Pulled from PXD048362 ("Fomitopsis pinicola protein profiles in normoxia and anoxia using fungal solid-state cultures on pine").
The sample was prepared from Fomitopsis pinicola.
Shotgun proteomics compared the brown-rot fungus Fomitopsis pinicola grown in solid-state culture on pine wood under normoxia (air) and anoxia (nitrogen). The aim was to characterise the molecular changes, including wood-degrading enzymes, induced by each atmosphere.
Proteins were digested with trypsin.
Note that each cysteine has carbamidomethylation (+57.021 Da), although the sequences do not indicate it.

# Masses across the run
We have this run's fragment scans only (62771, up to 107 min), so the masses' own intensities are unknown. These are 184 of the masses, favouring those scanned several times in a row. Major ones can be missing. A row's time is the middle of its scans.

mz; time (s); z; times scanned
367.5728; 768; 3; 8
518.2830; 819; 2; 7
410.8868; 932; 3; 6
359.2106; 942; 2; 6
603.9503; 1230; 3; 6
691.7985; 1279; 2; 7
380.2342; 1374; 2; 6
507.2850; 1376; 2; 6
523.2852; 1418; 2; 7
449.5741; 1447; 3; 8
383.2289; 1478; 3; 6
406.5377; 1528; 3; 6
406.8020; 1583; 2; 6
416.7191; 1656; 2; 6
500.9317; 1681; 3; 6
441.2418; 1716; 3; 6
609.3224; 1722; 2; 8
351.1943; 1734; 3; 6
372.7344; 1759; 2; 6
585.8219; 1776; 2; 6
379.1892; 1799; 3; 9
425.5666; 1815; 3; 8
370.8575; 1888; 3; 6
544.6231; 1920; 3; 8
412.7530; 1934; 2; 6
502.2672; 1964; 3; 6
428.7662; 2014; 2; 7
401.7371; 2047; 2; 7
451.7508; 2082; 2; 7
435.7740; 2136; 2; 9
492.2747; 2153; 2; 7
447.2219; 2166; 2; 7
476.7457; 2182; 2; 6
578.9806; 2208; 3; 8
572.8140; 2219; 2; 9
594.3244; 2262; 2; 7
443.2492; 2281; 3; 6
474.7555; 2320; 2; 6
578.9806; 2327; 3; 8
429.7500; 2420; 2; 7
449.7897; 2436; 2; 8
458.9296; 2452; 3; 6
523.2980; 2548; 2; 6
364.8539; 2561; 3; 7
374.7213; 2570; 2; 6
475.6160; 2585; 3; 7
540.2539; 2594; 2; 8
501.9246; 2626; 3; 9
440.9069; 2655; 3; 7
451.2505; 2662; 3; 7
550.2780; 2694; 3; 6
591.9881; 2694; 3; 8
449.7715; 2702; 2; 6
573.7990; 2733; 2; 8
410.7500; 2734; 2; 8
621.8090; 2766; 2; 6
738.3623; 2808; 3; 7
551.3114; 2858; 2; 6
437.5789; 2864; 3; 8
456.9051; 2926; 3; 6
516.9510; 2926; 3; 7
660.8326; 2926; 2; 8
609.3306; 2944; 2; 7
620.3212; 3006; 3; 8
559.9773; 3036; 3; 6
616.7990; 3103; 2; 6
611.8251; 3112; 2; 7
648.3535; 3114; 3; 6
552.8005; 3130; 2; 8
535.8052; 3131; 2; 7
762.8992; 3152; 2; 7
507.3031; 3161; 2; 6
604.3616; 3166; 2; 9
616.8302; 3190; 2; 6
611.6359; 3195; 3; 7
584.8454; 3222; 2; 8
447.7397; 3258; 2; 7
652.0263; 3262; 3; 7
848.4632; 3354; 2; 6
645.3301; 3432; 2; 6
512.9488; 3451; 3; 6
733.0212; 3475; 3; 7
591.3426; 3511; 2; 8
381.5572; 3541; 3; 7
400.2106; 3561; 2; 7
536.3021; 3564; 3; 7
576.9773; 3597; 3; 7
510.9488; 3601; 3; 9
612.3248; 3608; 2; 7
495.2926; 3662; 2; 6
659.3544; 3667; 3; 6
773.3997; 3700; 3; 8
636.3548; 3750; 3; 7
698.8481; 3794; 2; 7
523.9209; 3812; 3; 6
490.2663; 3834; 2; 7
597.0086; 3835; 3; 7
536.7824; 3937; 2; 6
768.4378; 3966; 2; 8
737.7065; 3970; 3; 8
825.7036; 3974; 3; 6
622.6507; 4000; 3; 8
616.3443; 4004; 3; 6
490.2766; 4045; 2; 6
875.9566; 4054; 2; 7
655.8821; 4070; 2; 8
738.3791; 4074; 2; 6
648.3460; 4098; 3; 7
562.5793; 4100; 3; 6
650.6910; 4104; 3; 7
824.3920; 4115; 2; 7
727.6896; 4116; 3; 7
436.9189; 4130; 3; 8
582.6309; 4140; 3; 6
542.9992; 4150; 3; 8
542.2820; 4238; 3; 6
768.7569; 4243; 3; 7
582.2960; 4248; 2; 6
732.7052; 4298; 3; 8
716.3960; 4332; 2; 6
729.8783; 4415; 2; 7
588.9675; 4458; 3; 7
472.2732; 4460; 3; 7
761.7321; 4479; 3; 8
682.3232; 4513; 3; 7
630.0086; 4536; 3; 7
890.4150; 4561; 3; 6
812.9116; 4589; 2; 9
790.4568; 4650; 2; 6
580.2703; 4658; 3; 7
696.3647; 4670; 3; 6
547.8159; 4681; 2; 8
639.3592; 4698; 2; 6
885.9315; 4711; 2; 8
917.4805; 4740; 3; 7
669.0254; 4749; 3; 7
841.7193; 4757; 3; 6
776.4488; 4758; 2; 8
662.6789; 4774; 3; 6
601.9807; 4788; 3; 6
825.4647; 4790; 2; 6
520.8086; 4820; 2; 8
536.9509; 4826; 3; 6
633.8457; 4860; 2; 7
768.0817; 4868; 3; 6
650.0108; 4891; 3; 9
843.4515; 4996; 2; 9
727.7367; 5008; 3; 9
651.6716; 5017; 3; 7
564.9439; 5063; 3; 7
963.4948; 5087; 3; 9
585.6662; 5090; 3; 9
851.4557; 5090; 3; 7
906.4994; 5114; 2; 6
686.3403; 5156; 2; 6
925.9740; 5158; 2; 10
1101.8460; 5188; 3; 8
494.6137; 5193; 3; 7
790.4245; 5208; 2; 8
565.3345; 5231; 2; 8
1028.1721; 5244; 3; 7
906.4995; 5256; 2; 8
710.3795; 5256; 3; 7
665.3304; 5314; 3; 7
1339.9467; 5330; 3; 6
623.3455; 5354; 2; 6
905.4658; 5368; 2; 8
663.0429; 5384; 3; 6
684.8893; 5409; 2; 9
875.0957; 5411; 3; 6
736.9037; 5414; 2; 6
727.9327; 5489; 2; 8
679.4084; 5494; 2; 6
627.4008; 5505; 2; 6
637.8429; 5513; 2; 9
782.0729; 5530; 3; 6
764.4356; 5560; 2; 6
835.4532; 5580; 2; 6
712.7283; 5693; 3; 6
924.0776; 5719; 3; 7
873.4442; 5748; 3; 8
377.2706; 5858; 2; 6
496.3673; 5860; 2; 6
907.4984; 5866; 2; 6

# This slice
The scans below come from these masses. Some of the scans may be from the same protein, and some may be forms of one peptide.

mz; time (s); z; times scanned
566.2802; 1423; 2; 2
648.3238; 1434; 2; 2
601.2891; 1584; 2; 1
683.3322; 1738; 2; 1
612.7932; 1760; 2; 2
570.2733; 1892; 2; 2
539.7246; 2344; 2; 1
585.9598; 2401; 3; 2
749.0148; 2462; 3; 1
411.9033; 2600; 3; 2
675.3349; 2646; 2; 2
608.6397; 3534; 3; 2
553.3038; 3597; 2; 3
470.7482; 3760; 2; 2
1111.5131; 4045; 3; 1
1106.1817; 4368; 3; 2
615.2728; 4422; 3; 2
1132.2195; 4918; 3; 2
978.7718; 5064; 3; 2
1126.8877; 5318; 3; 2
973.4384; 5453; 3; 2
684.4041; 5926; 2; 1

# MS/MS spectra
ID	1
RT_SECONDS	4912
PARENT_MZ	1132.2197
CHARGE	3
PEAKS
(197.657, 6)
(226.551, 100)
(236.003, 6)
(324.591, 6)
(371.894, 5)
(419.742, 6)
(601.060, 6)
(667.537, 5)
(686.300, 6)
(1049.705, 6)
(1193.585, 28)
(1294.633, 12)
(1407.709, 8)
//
Peptide call: GFCHLAIGQEAVSVGM(ox)VNTLTPEDNIISSYR (prob. 60%) / none of these (prob. 40%)
From: Pyruvate dehydrogenase E1 component subunit alpha (FOMPIDRAFT_1032244, S8E0E0, Fomitopsis schrenkii), if the peptide is right
Annotation: y10 at 1193.59, y11 at 1294.63, y12 at 1407.71, b6 at 686.30

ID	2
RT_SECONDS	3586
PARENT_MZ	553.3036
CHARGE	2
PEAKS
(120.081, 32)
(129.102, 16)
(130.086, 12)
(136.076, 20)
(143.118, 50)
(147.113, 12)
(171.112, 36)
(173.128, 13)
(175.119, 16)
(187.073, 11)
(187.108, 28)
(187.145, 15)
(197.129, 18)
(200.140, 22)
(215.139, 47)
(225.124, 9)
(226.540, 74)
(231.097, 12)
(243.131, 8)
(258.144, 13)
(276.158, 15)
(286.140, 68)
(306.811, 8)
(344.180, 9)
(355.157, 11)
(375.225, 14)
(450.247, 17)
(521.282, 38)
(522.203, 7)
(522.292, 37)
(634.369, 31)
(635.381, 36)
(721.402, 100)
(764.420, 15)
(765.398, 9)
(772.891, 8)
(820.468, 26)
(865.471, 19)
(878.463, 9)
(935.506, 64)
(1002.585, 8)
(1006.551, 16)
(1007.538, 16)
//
Peptide call: VADVSLAAFGR (prob. 99%)
From: Adenosylhomocysteinase (FOMPIDRAFT_1024815, S8F8I7, Fomitopsis schrenkii)
Annotation: y7 at 721.40, b3 at 286.14, y9 at 935.51, a2 at 143.12, y5 at 521.28, b2 at 171.11, immonium F at 120.08, y6 at 634.37, int. VS at 187.11, y8 at 820.47, y4 at 450.25, y1 at 175.12, a3 at 258.14, int. AD at 187.07
Further peaks fit a co-eluting peptide: ELTEIFVEK, 2+, precursor 554.30. Ions: y1 at 147.11, y2 at 276.16, b3 at 344.18, y3 at 375.23, y4 at 522.29, y5 at 635.38, y6 at 764.42, y7 at 865.47

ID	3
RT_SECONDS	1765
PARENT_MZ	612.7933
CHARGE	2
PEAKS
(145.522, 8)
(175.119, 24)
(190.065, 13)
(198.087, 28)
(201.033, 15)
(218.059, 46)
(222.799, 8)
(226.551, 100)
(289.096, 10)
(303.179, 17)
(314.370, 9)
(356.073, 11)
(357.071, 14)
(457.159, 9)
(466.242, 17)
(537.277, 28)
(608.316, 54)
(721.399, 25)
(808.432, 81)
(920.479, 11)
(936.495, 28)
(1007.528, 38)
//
Peptide call: GCAQSLAAYGAR (prob. 99%)
From: Adenosylhomocysteinase (FOMPIDRAFT_1024815, S8F8I7, Fomitopsis schrenkii)
Annotation: y8 at 808.43, y6 at 608.32, b2 at 218.06, y10 at 1007.53, y9 at 936.50, y5 at 537.28, y7 at 721.40, y1 at 175.12, y3 at 303.18, y4 at 466.24, a2 at 190.07, b3 at 289.10

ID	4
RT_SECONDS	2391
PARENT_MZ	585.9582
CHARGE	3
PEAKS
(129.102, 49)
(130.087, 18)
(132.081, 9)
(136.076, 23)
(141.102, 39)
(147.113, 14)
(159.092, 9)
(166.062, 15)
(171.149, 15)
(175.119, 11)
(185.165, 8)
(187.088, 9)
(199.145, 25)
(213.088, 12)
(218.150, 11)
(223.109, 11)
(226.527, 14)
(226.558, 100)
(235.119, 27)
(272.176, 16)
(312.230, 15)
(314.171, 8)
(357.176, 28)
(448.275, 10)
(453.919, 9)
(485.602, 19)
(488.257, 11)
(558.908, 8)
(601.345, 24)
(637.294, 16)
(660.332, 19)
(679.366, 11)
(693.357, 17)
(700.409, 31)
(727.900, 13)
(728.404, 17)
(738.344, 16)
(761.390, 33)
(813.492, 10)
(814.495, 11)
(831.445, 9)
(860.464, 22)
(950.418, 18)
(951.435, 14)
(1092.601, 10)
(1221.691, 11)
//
Peptide call: SYRTETPDLNMTVTK (prob. 90%)
From: Pyruvate dehydrogenase E1 component subunit alpha (FOMPIDRAFT_1032244, S8E0E0, Fomitopsis schrenkii)
Annotation: y1-H2O at 129.10, immonium Y at 136.08, b8 at 950.42, y1-NH3 at 130.09, y6 at 693.36, b5 at 637.29, b6 at 738.34, y1 at 147.11, a2 at 223.11, y4 at 448.28

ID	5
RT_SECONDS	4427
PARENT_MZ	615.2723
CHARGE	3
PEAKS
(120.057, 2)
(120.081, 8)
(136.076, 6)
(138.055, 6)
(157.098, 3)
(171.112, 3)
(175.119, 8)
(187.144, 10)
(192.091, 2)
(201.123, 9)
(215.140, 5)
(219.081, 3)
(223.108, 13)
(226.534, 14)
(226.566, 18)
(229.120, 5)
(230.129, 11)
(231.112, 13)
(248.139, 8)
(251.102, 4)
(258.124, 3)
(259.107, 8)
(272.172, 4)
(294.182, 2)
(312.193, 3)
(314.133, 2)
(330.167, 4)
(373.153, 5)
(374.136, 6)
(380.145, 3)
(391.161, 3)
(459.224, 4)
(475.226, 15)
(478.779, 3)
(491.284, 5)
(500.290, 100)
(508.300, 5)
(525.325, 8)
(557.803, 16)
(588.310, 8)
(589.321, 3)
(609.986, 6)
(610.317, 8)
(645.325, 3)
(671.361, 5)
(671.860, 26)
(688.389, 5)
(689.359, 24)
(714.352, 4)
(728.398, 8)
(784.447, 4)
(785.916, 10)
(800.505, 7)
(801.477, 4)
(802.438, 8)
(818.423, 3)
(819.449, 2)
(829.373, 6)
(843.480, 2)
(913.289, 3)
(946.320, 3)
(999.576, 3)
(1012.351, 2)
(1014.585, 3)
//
Peptide call: none found
Seems to contain ions of: QFDILDDPTLYPRPR, 3+, precursor 615.99. Ions: y1 at 175.12, y2 at 272.17, b3 at 391.16, y4 at 525.33, y5 at 688.39, y6 at 801.48, y8 at 999.58

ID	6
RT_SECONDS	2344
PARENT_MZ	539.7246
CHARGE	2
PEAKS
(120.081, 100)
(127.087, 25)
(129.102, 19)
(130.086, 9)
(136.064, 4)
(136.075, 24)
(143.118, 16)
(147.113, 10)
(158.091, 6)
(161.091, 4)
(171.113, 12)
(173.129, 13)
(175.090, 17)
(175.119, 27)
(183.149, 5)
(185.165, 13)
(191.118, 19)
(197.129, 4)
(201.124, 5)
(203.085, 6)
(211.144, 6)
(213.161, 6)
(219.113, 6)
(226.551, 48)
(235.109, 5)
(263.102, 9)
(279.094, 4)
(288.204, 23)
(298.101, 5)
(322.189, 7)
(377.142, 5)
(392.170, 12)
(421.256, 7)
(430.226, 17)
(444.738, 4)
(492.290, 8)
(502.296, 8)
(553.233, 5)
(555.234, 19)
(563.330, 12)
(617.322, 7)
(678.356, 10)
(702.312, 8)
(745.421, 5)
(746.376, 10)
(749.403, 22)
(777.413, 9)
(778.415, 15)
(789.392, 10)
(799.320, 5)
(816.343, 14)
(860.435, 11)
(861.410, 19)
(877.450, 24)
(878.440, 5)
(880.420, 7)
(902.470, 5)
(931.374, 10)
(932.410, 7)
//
Peptide call: FDNFYGCR (prob. 99%)
From: Adenosylhomocysteinase (FOMPIDRAFT_1024815, S8F8I7, Fomitopsis schrenkii)
Annotation: immonium F at 120.08, y1 at 175.12, immonium Y at 136.08, y4 at 555.23, y6 at 816.34, y3 at 392.17, y7 at 931.37, b2 at 263.10, y1-NH3 at 158.09, b3 at 377.14, y6-NH3 at 799.32, a2 at 235.11
Further peaks fit a co-eluting peptide: AMQADAAVFR, 2+, precursor 540.27. Ions: b2 at 203.09, y2 at 322.19, y3 at 421.26, y4 at 492.29, y5 at 563.33, y6 at 678.36, y8 at 877.45

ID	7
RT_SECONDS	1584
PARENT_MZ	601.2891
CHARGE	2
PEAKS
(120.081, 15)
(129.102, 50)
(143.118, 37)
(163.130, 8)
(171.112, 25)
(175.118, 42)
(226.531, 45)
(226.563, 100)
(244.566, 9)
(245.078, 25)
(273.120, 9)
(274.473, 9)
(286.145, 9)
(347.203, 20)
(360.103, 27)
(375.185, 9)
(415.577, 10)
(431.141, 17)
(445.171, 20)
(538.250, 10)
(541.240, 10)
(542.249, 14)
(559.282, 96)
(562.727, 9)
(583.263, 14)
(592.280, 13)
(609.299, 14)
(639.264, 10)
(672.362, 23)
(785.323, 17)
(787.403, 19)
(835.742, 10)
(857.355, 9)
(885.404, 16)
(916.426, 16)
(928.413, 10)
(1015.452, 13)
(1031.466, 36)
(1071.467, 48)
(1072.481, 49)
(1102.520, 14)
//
Peptide call: VADEDIPDTAR (prob. 99%)
From: PARP-type domain-containing protein (FOMPIDRAFT_1038644, S8DV25, Fomitopsis schrenkii)
Annotation: y5 at 559.28, y1 at 175.12, a2 at 143.12, y9 at 1031.47, int. DED at 360.10, b2 at 171.11, y6 at 672.36, y3 at 347.20, y7 at 787.40, int. ADED at 431.14, y8 at 916.43, y10 at 1102.52, y5-NH3 at 542.25, prec-H2O++ at 592.28, b3 at 286.15

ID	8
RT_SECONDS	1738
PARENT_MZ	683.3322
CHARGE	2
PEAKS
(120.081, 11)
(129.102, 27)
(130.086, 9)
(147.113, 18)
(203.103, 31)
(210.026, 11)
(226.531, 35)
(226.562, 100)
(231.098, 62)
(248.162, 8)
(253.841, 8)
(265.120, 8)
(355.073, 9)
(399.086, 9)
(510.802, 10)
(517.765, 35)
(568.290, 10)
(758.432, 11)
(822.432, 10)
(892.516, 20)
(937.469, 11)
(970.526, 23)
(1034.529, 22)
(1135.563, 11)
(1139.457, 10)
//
Peptide call: TETPDLNM(ox)TVTK (prob. 99%)
From: Pyruvate dehydrogenase E1 component subunit alpha (FOMPIDRAFT_1032244, S8E0E0, Fomitopsis schrenkii)
Annotation: b2 at 231.10, y9++ at 517.77, a2 at 203.10, y1-H2O at 129.10, y9-CH4SO at 970.53, y9 at 1034.53, y1 at 147.11, y10 at 1135.56, y8 at 937.47, y7 at 822.43, y10++ at 568.29, y1-NH3 at 130.09, y2 at 248.16

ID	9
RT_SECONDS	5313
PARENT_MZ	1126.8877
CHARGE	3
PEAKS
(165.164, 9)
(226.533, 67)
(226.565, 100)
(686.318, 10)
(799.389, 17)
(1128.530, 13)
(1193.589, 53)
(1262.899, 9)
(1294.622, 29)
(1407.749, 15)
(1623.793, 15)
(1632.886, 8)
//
Peptide call: GFCHLAIGQEAVSVGMVNTLTPEDNIISSYR (prob. 60%) / none of these (prob. 40%)
From: Pyruvate dehydrogenase E1 component subunit alpha (FOMPIDRAFT_1032244, S8E0E0, Fomitopsis schrenkii), if the peptide is right
Annotation: y10 at 1193.59, y11 at 1294.62, b7 at 799.39, b6 at 686.32

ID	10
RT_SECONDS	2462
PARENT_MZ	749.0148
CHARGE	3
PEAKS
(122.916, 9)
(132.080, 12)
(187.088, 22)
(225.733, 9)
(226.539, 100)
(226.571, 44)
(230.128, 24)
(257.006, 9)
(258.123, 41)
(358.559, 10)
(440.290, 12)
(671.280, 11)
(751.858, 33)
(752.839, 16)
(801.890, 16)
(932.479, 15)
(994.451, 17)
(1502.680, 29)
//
Peptide call: AWEAGEVPDDDKGAGEAVETAK (prob. 60%) / none of these (prob. 40%)
From: PARP-type domain-containing protein (FOMPIDRAFT_1038644, S8DV25, Fomitopsis schrenkii), if the peptide is right
Annotation: b2 at 258.12, y15++ at 751.86, y15 at 1502.68, a2 at 230.13, y20++ at 994.45, y10 at 932.48

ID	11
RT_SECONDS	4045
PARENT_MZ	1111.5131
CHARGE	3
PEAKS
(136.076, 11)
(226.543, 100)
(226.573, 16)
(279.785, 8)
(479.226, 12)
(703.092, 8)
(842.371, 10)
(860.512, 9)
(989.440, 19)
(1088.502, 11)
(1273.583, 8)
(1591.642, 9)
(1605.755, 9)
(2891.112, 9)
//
Peptide call: YLEKPVATYAMYGDGASNQGQVFEAYNM(ox)AK (prob. 60%) / none of these (prob. 40%)
From: Pyruvate dehydrogenase E1 component subunit alpha (FOMPIDRAFT_1032244, S8E0E0, Fomitopsis schrenkii), if the peptide is right
Annotation: y8 at 989.44, y4 at 479.23, y9 at 1088.50, immonium Y at 136.08, y7 at 842.37, y11 at 1273.58

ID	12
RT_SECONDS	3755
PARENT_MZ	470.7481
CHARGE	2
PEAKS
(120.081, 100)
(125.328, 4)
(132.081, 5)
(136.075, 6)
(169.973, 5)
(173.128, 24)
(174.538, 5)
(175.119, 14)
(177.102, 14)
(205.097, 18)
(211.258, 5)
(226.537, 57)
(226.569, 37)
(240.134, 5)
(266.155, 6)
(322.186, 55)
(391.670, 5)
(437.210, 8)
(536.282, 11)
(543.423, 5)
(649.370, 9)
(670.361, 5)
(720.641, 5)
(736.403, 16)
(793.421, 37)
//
Peptide call: FGSLVDFR (prob. 99%)
From: PARP-type domain-containing protein (FOMPIDRAFT_1038644, S8DV25, Fomitopsis schrenkii)
Annotation: immonium F at 120.08, y2 at 322.19, y7 at 793.42, b2 at 205.10, y6 at 736.40, y1 at 175.12, a2 at 177.10, y4 at 536.28, y5 at 649.37, y3 at 437.21

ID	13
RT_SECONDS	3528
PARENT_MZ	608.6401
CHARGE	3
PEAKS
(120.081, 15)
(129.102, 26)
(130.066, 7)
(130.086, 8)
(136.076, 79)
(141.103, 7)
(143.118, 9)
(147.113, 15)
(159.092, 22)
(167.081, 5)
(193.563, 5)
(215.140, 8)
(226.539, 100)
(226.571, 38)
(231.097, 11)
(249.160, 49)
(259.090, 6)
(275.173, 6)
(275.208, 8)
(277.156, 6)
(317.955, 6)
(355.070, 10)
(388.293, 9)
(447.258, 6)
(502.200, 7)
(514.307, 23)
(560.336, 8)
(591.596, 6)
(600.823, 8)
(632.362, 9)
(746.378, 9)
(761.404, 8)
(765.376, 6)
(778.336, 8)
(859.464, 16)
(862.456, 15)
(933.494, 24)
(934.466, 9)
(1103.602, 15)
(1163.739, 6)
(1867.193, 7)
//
Peptide call: YIEEWGLATEEDIKK (prob. 99%)
From: Pyruvate dehydrogenase E1 component subunit alpha (FOMPIDRAFT_1032244, S8E0E0, Fomitopsis schrenkii)
Annotation: immonium Y at 136.08, a2 at 249.16, y1-H2O at 129.10, y8 at 933.49, immonium W at 159.09, y10 at 1103.60, y1 at 147.11, y7 at 862.46, int. TE at 231.10, y5 at 632.36, y3 at 388.29, y6 at 761.40, y1-NH3 at 130.09, y2 at 275.21, b6 at 778.34, b2 at 277.16, y13-H2O++ at 765.38

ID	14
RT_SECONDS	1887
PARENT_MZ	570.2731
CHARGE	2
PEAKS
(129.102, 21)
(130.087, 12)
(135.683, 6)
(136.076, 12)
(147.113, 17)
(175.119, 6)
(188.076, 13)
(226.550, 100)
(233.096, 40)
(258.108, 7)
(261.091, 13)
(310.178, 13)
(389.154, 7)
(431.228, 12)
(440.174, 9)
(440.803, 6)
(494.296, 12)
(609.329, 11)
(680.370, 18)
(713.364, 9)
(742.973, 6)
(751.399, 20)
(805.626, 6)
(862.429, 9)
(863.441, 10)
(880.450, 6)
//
Peptide call: MEQAADALYK (prob. 99%)
From: Pyruvate dehydrogenase E1 component subunit alpha (FOMPIDRAFT_1032244, S8E0E0, Fomitopsis schrenkii)
Annotation: a2 at 233.10, y1-H2O at 129.10, y7 at 751.40, y6 at 680.37, y1 at 147.11, y2 at 310.18, b2 at 261.09, y4 at 494.30, y1-NH3 at 130.09, immonium Y at 136.08, y8-H2O++ at 431.23, y5 at 609.33, y8-NH3 at 862.43, b3 at 389.15, int. EQ at 258.11

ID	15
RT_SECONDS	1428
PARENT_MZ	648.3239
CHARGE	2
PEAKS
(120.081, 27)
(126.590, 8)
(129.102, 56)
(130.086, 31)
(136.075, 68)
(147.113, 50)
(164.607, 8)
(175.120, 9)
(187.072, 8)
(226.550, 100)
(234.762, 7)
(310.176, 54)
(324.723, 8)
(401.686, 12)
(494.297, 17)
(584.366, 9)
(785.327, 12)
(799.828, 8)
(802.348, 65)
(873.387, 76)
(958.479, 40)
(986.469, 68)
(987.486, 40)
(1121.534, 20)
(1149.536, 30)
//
Against scan 14, the neutral mass is about 156.10 Da heavier. Recurring here: scan 14's y1, y2 and y4.
Peptide call: RMEQAADALYK (prob. 90%)
From: Pyruvate dehydrogenase E1 component subunit alpha (FOMPIDRAFT_1032244, S8E0E0, Fomitopsis schrenkii)
Annotation: b8 at 873.39, b9 at 986.47, immonium Y at 136.08, b7 at 802.35, y1-H2O at 129.10, y2 at 310.18, y1 at 147.11, a9 at 958.48, y1-NH3 at 130.09, b10 at 1149.54, y10-H2O at 1121.53, y4 at 494.30, b7-NH3 at 785.33, int. AD at 187.07

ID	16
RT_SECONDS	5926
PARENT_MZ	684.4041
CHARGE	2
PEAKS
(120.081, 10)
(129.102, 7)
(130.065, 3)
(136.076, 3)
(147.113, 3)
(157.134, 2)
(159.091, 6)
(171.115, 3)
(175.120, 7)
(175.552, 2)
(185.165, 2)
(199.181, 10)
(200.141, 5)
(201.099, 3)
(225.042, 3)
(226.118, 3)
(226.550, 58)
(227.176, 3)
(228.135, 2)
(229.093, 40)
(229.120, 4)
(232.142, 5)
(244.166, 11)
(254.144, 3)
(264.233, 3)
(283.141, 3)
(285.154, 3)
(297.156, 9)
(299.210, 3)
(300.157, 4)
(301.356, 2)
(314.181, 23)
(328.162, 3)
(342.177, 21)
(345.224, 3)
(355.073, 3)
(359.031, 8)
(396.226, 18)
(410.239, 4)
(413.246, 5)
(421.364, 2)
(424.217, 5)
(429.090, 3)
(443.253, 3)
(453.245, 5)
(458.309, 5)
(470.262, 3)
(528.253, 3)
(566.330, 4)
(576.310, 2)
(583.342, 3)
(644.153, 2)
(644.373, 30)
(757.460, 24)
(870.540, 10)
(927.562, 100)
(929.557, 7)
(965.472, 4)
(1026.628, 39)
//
Peptide call: GGNLVGLLGELLGR (prob. 99%)
From: Pyruvate dehydrogenase E1 component subunit alpha (FOMPIDRAFT_1032244, S8E0E0, Fomitopsis schrenkii)
Annotation: y9 at 927.56, b3 at 229.09, y10 at 1026.63, y6 at 644.37, y7 at 757.46, a4 at 314.18, b4 at 342.18, y8 at 870.54, int. LL-CO at 199.18, y1 at 175.12, y4 at 458.31, b5-NH3 at 424.22, int. NL-CO at 200.14, y2 at 232.14, int. LGE at 300.16, int. GNL at 285.15, y3 at 345.22, int. LL at 227.18, a3 at 201.10, int. GL at 171.12, int. NL at 228.14

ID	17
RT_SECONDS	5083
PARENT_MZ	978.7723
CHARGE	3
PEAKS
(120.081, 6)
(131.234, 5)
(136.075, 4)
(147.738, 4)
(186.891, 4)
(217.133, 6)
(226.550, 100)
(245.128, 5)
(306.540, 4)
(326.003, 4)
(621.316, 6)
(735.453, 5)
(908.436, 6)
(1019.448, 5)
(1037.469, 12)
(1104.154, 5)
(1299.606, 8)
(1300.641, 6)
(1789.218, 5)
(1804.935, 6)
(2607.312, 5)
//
Peptide call: ASPFPEDDKM(ox)WTDVYVEGTEPAFMR (prob. 60%) / none of these (prob. 40%)
From: Pyruvate dehydrogenase E1 component subunit alpha (FOMPIDRAFT_1032244, S8E0E0, Fomitopsis schrenkii), if the peptide is right
Annotation: y9 at 1037.47, y11 at 1299.61, y8 at 908.44, y5 at 621.32, immonium F at 120.08, y9-H2O at 1019.45, immonium Y at 136.08

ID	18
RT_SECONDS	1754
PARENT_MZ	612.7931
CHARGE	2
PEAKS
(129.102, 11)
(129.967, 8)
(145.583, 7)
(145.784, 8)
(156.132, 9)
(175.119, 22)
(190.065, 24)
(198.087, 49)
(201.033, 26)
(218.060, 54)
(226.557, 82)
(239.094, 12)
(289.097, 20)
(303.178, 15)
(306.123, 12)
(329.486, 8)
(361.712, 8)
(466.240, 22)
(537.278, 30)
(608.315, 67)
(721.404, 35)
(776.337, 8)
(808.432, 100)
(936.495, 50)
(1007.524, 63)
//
The same precursor as scan 3 and at about the same time. Recurring here: scan 3's y3, y4, y5, y6, y7, y8, y9 and y10.
Peptide call: GCAQSLAAYGAR (prob. 99%)
From: Adenosylhomocysteinase (FOMPIDRAFT_1024815, S8F8I7, Fomitopsis schrenkii)
Annotation: y8 at 808.43, y6 at 608.32, y10 at 1007.52, b2 at 218.06, y9 at 936.50, y7 at 721.40, y5 at 537.28, a2 at 190.07, y1 at 175.12, y4 at 466.24, b3 at 289.10, y3 at 303.18

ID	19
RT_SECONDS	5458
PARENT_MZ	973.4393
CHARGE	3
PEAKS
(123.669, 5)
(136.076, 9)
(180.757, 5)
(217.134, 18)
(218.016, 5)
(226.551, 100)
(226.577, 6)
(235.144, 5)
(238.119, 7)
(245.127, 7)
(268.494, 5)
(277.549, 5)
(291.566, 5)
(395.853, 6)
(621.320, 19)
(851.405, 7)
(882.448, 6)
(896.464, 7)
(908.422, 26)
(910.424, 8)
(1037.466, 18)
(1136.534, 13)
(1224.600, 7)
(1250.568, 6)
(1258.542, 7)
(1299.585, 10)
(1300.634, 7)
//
Peptide call: ASPFPEDDKMWTDVYVEGTEPAFMR (prob. 90%)
From: Pyruvate dehydrogenase E1 component subunit alpha (FOMPIDRAFT_1032244, S8E0E0, Fomitopsis schrenkii)
Annotation: y8 at 908.42, y5 at 621.32, y9 at 1037.47, y10 at 1136.53, y11 at 1299.59, immonium Y at 136.08, b3-H2O at 238.12, y7 at 851.41, y21++ at 1258.54

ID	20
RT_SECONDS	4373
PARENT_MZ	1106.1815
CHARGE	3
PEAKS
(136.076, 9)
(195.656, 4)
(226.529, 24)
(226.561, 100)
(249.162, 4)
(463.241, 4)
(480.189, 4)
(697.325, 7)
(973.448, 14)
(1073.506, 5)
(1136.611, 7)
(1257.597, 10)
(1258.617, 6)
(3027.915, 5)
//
Peptide call: YLEKPVATYAMYGDGASNQGQVFEAYNMAK (prob. 60%) / none of these (prob. 40%)
From: Pyruvate dehydrogenase E1 component subunit alpha (FOMPIDRAFT_1032244, S8E0E0, Fomitopsis schrenkii), if the peptide is right
Annotation: y8 at 973.45, y11 at 1257.60, immonium Y at 136.08, y6 at 697.33, b10 at 1136.61, a2 at 249.16, y4 at 463.24, int. AYNM at 480.19

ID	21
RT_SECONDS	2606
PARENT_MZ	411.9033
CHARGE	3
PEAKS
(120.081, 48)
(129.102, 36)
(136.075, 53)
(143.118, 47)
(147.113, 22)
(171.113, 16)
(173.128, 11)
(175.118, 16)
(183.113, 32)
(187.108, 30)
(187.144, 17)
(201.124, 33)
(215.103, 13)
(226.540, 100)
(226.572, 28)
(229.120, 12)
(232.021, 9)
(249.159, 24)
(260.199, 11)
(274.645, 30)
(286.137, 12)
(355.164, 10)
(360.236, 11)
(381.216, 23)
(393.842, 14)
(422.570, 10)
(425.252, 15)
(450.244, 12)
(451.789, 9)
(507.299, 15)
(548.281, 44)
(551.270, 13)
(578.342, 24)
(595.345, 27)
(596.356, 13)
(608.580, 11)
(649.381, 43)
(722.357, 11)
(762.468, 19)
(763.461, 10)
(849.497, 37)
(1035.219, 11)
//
Relative to scan 2, the neutral mass is about 128.10 Da heavier. The peaks in common include that scan's b2 and b3. Moved by the same mass: scan 2's y4 to 578.34 (y5 here), y5 to 649.38 (y6 here), y6 to 762.47 (y7 here), y7 to 849.50 (y8 here).
Peptide call: VADVSLAAFGRK (prob. 99%)
From: Adenosylhomocysteinase (FOMPIDRAFT_1024815, S8F8I7, Fomitopsis schrenkii)
Annotation: immonium F at 120.08, a2 at 143.12, y6 at 649.38, y8 at 849.50, y1-H2O at 129.10, y5 at 578.34, y1 at 147.11, y7 at 762.47, b2 at 171.11, y8++ at 425.25, b3 at 286.14, y3 at 360.24

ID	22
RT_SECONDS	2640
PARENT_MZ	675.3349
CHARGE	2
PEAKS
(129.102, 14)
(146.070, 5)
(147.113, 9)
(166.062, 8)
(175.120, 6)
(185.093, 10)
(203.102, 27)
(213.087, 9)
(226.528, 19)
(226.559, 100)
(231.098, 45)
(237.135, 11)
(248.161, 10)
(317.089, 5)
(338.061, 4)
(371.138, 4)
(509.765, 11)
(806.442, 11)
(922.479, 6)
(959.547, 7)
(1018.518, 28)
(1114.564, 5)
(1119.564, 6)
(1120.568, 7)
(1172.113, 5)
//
Compared with scan 8, the neutral mass is about 15.99 Da lighter. Recurring here: that scan's b2, y1 and y2. Shifted by that mass, divided by the ion's charge: scan 8's y7 to 806.44, y9 to 1018.52, y9++ to 509.77, y10 to 1119.56.
Peptide call: TETPDLNMTVTK (prob. 90%)
From: Pyruvate dehydrogenase E1 component subunit alpha (FOMPIDRAFT_1032244, S8E0E0, Fomitopsis schrenkii)
Annotation: b2 at 231.10, y9 at 1018.52, a2 at 203.10, y1-H2O at 129.10, y7 at 806.44, y9++ at 509.77, y2 at 248.16, b2-H2O at 213.09, y1 at 147.11, y10 iso1 at 1120.57, y10 at 1119.56

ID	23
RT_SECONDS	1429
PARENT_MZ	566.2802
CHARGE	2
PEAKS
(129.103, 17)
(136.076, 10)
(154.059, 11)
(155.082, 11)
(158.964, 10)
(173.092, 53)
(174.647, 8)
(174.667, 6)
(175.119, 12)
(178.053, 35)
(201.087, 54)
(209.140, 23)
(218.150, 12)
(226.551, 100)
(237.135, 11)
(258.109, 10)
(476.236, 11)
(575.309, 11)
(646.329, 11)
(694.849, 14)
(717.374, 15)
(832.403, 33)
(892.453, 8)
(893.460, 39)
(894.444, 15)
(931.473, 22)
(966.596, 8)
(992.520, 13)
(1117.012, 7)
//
Peptide call: AEVDAAVEEAK (prob. 99%)
From: Pyruvate dehydrogenase E1 component subunit alpha (FOMPIDRAFT_1032244, S8E0E0, Fomitopsis schrenkii)
Annotation: b2 at 201.09, a2 at 173.09, y8 at 832.40, y9 at 931.47, y1-H2O at 129.10, y7 at 717.37, y2 at 218.15, y4 at 476.24, y5 at 575.31, int. DAA at 258.11

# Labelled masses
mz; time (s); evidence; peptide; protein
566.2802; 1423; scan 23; AEVDAAVEEAK; Pyruvate dehydrogenase E1 component subunit alpha (S8E0E0)
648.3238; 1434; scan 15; RMEQAADALYK; Pyruvate dehydrogenase E1 component subunit alpha (S8E0E0)
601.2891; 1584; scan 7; VADEDIPDTAR; PARP-type domain-containing protein (S8DV25)
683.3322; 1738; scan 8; TETPDLNM(ox)TVTK; Pyruvate dehydrogenase E1 component subunit alpha (S8E0E0)
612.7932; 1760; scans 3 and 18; GCAQSLAAYGAR; Adenosylhomocysteinase (S8F8I7)
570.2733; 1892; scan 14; MEQAADALYK; Pyruvate dehydrogenase E1 component subunit alpha (S8E0E0)
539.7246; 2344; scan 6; FDNFYGCR; Adenosylhomocysteinase (S8F8I7)
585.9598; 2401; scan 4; SYRTETPDLNMTVTK; Pyruvate dehydrogenase E1 component subunit alpha (S8E0E0)
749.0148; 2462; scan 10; AWEAGEVPDDDKGAGEAVETAK (uncertain); PARP-type domain-containing protein (S8DV25), if the peptide is right
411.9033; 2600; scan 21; VADVSLAAFGRK; Adenosylhomocysteinase (S8F8I7)
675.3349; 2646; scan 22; TETPDLNMTVTK; Pyruvate dehydrogenase E1 component subunit alpha (S8E0E0)
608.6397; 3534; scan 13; YIEEWGLATEEDIKK; Pyruvate dehydrogenase E1 component subunit alpha (S8E0E0)
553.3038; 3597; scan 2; VADVSLAAFGR; Adenosylhomocysteinase (S8F8I7)
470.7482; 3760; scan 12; FGSLVDFR; PARP-type domain-containing protein (S8DV25)
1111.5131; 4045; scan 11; YLEKPVATYAMYGDGASNQGQVFEAYNM(ox)AK (uncertain); Pyruvate dehydrogenase E1 component subunit alpha (S8E0E0), if the peptide is right
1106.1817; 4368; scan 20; YLEKPVATYAMYGDGASNQGQVFEAYNMAK (uncertain); Pyruvate dehydrogenase E1 component subunit alpha (S8E0E0), if the peptide is right
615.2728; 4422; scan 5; unknown; -
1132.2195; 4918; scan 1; GFCHLAIGQEAVSVGM(ox)VNTLTPEDNIISSYR (uncertain); Pyruvate dehydrogenase E1 component subunit alpha (S8E0E0), if the peptide is right
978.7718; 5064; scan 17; ASPFPEDDKM(ox)WTDVYVEGTEPAFMR (uncertain); Pyruvate dehydrogenase E1 component subunit alpha (S8E0E0), if the peptide is right
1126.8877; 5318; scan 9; GFCHLAIGQEAVSVGMVNTLTPEDNIISSYR (uncertain); Pyruvate dehydrogenase E1 component subunit alpha (S8E0E0), if the peptide is right
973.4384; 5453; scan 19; ASPFPEDDKMWTDVYVEGTEPAFMR; Pyruvate dehydrogenase E1 component subunit alpha (S8E0E0)
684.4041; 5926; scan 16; GGNLVGLLGELLGR; Pyruvate dehydrogenase E1 component subunit alpha (S8E0E0)

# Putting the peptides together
- Scans 2, 3, 6, 18 and 21: 4 peptides of Adenosylhomocysteinase (FOMPIDRAFT_1024815, S8F8I7, Fomitopsis schrenkii). These scans cover residues 5-16, 187-194 and 225-236 of its 430 residues.
- Scans 4, 8, 13, 14, 15, 16, 19, 22 and 23: 8 peptides of Pyruvate dehydrogenase E1 component subunit alpha (FOMPIDRAFT_1032244, S8E0E0, Fomitopsis schrenkii). These scans cover residues 53-67, 82-92, 137-150, 332-346 and 353-388 of its 400 residues. Scans 1, 9, 11, 17 and 20 may belong here too.
- Scans 7 and 12: 2 peptides of PARP-type domain-containing protein (FOMPIDRAFT_1038644, S8DV25, Fomitopsis schrenkii). These scans cover residues 42-49 and 103-113 of its 388 residues. Scan 10 may belong here too.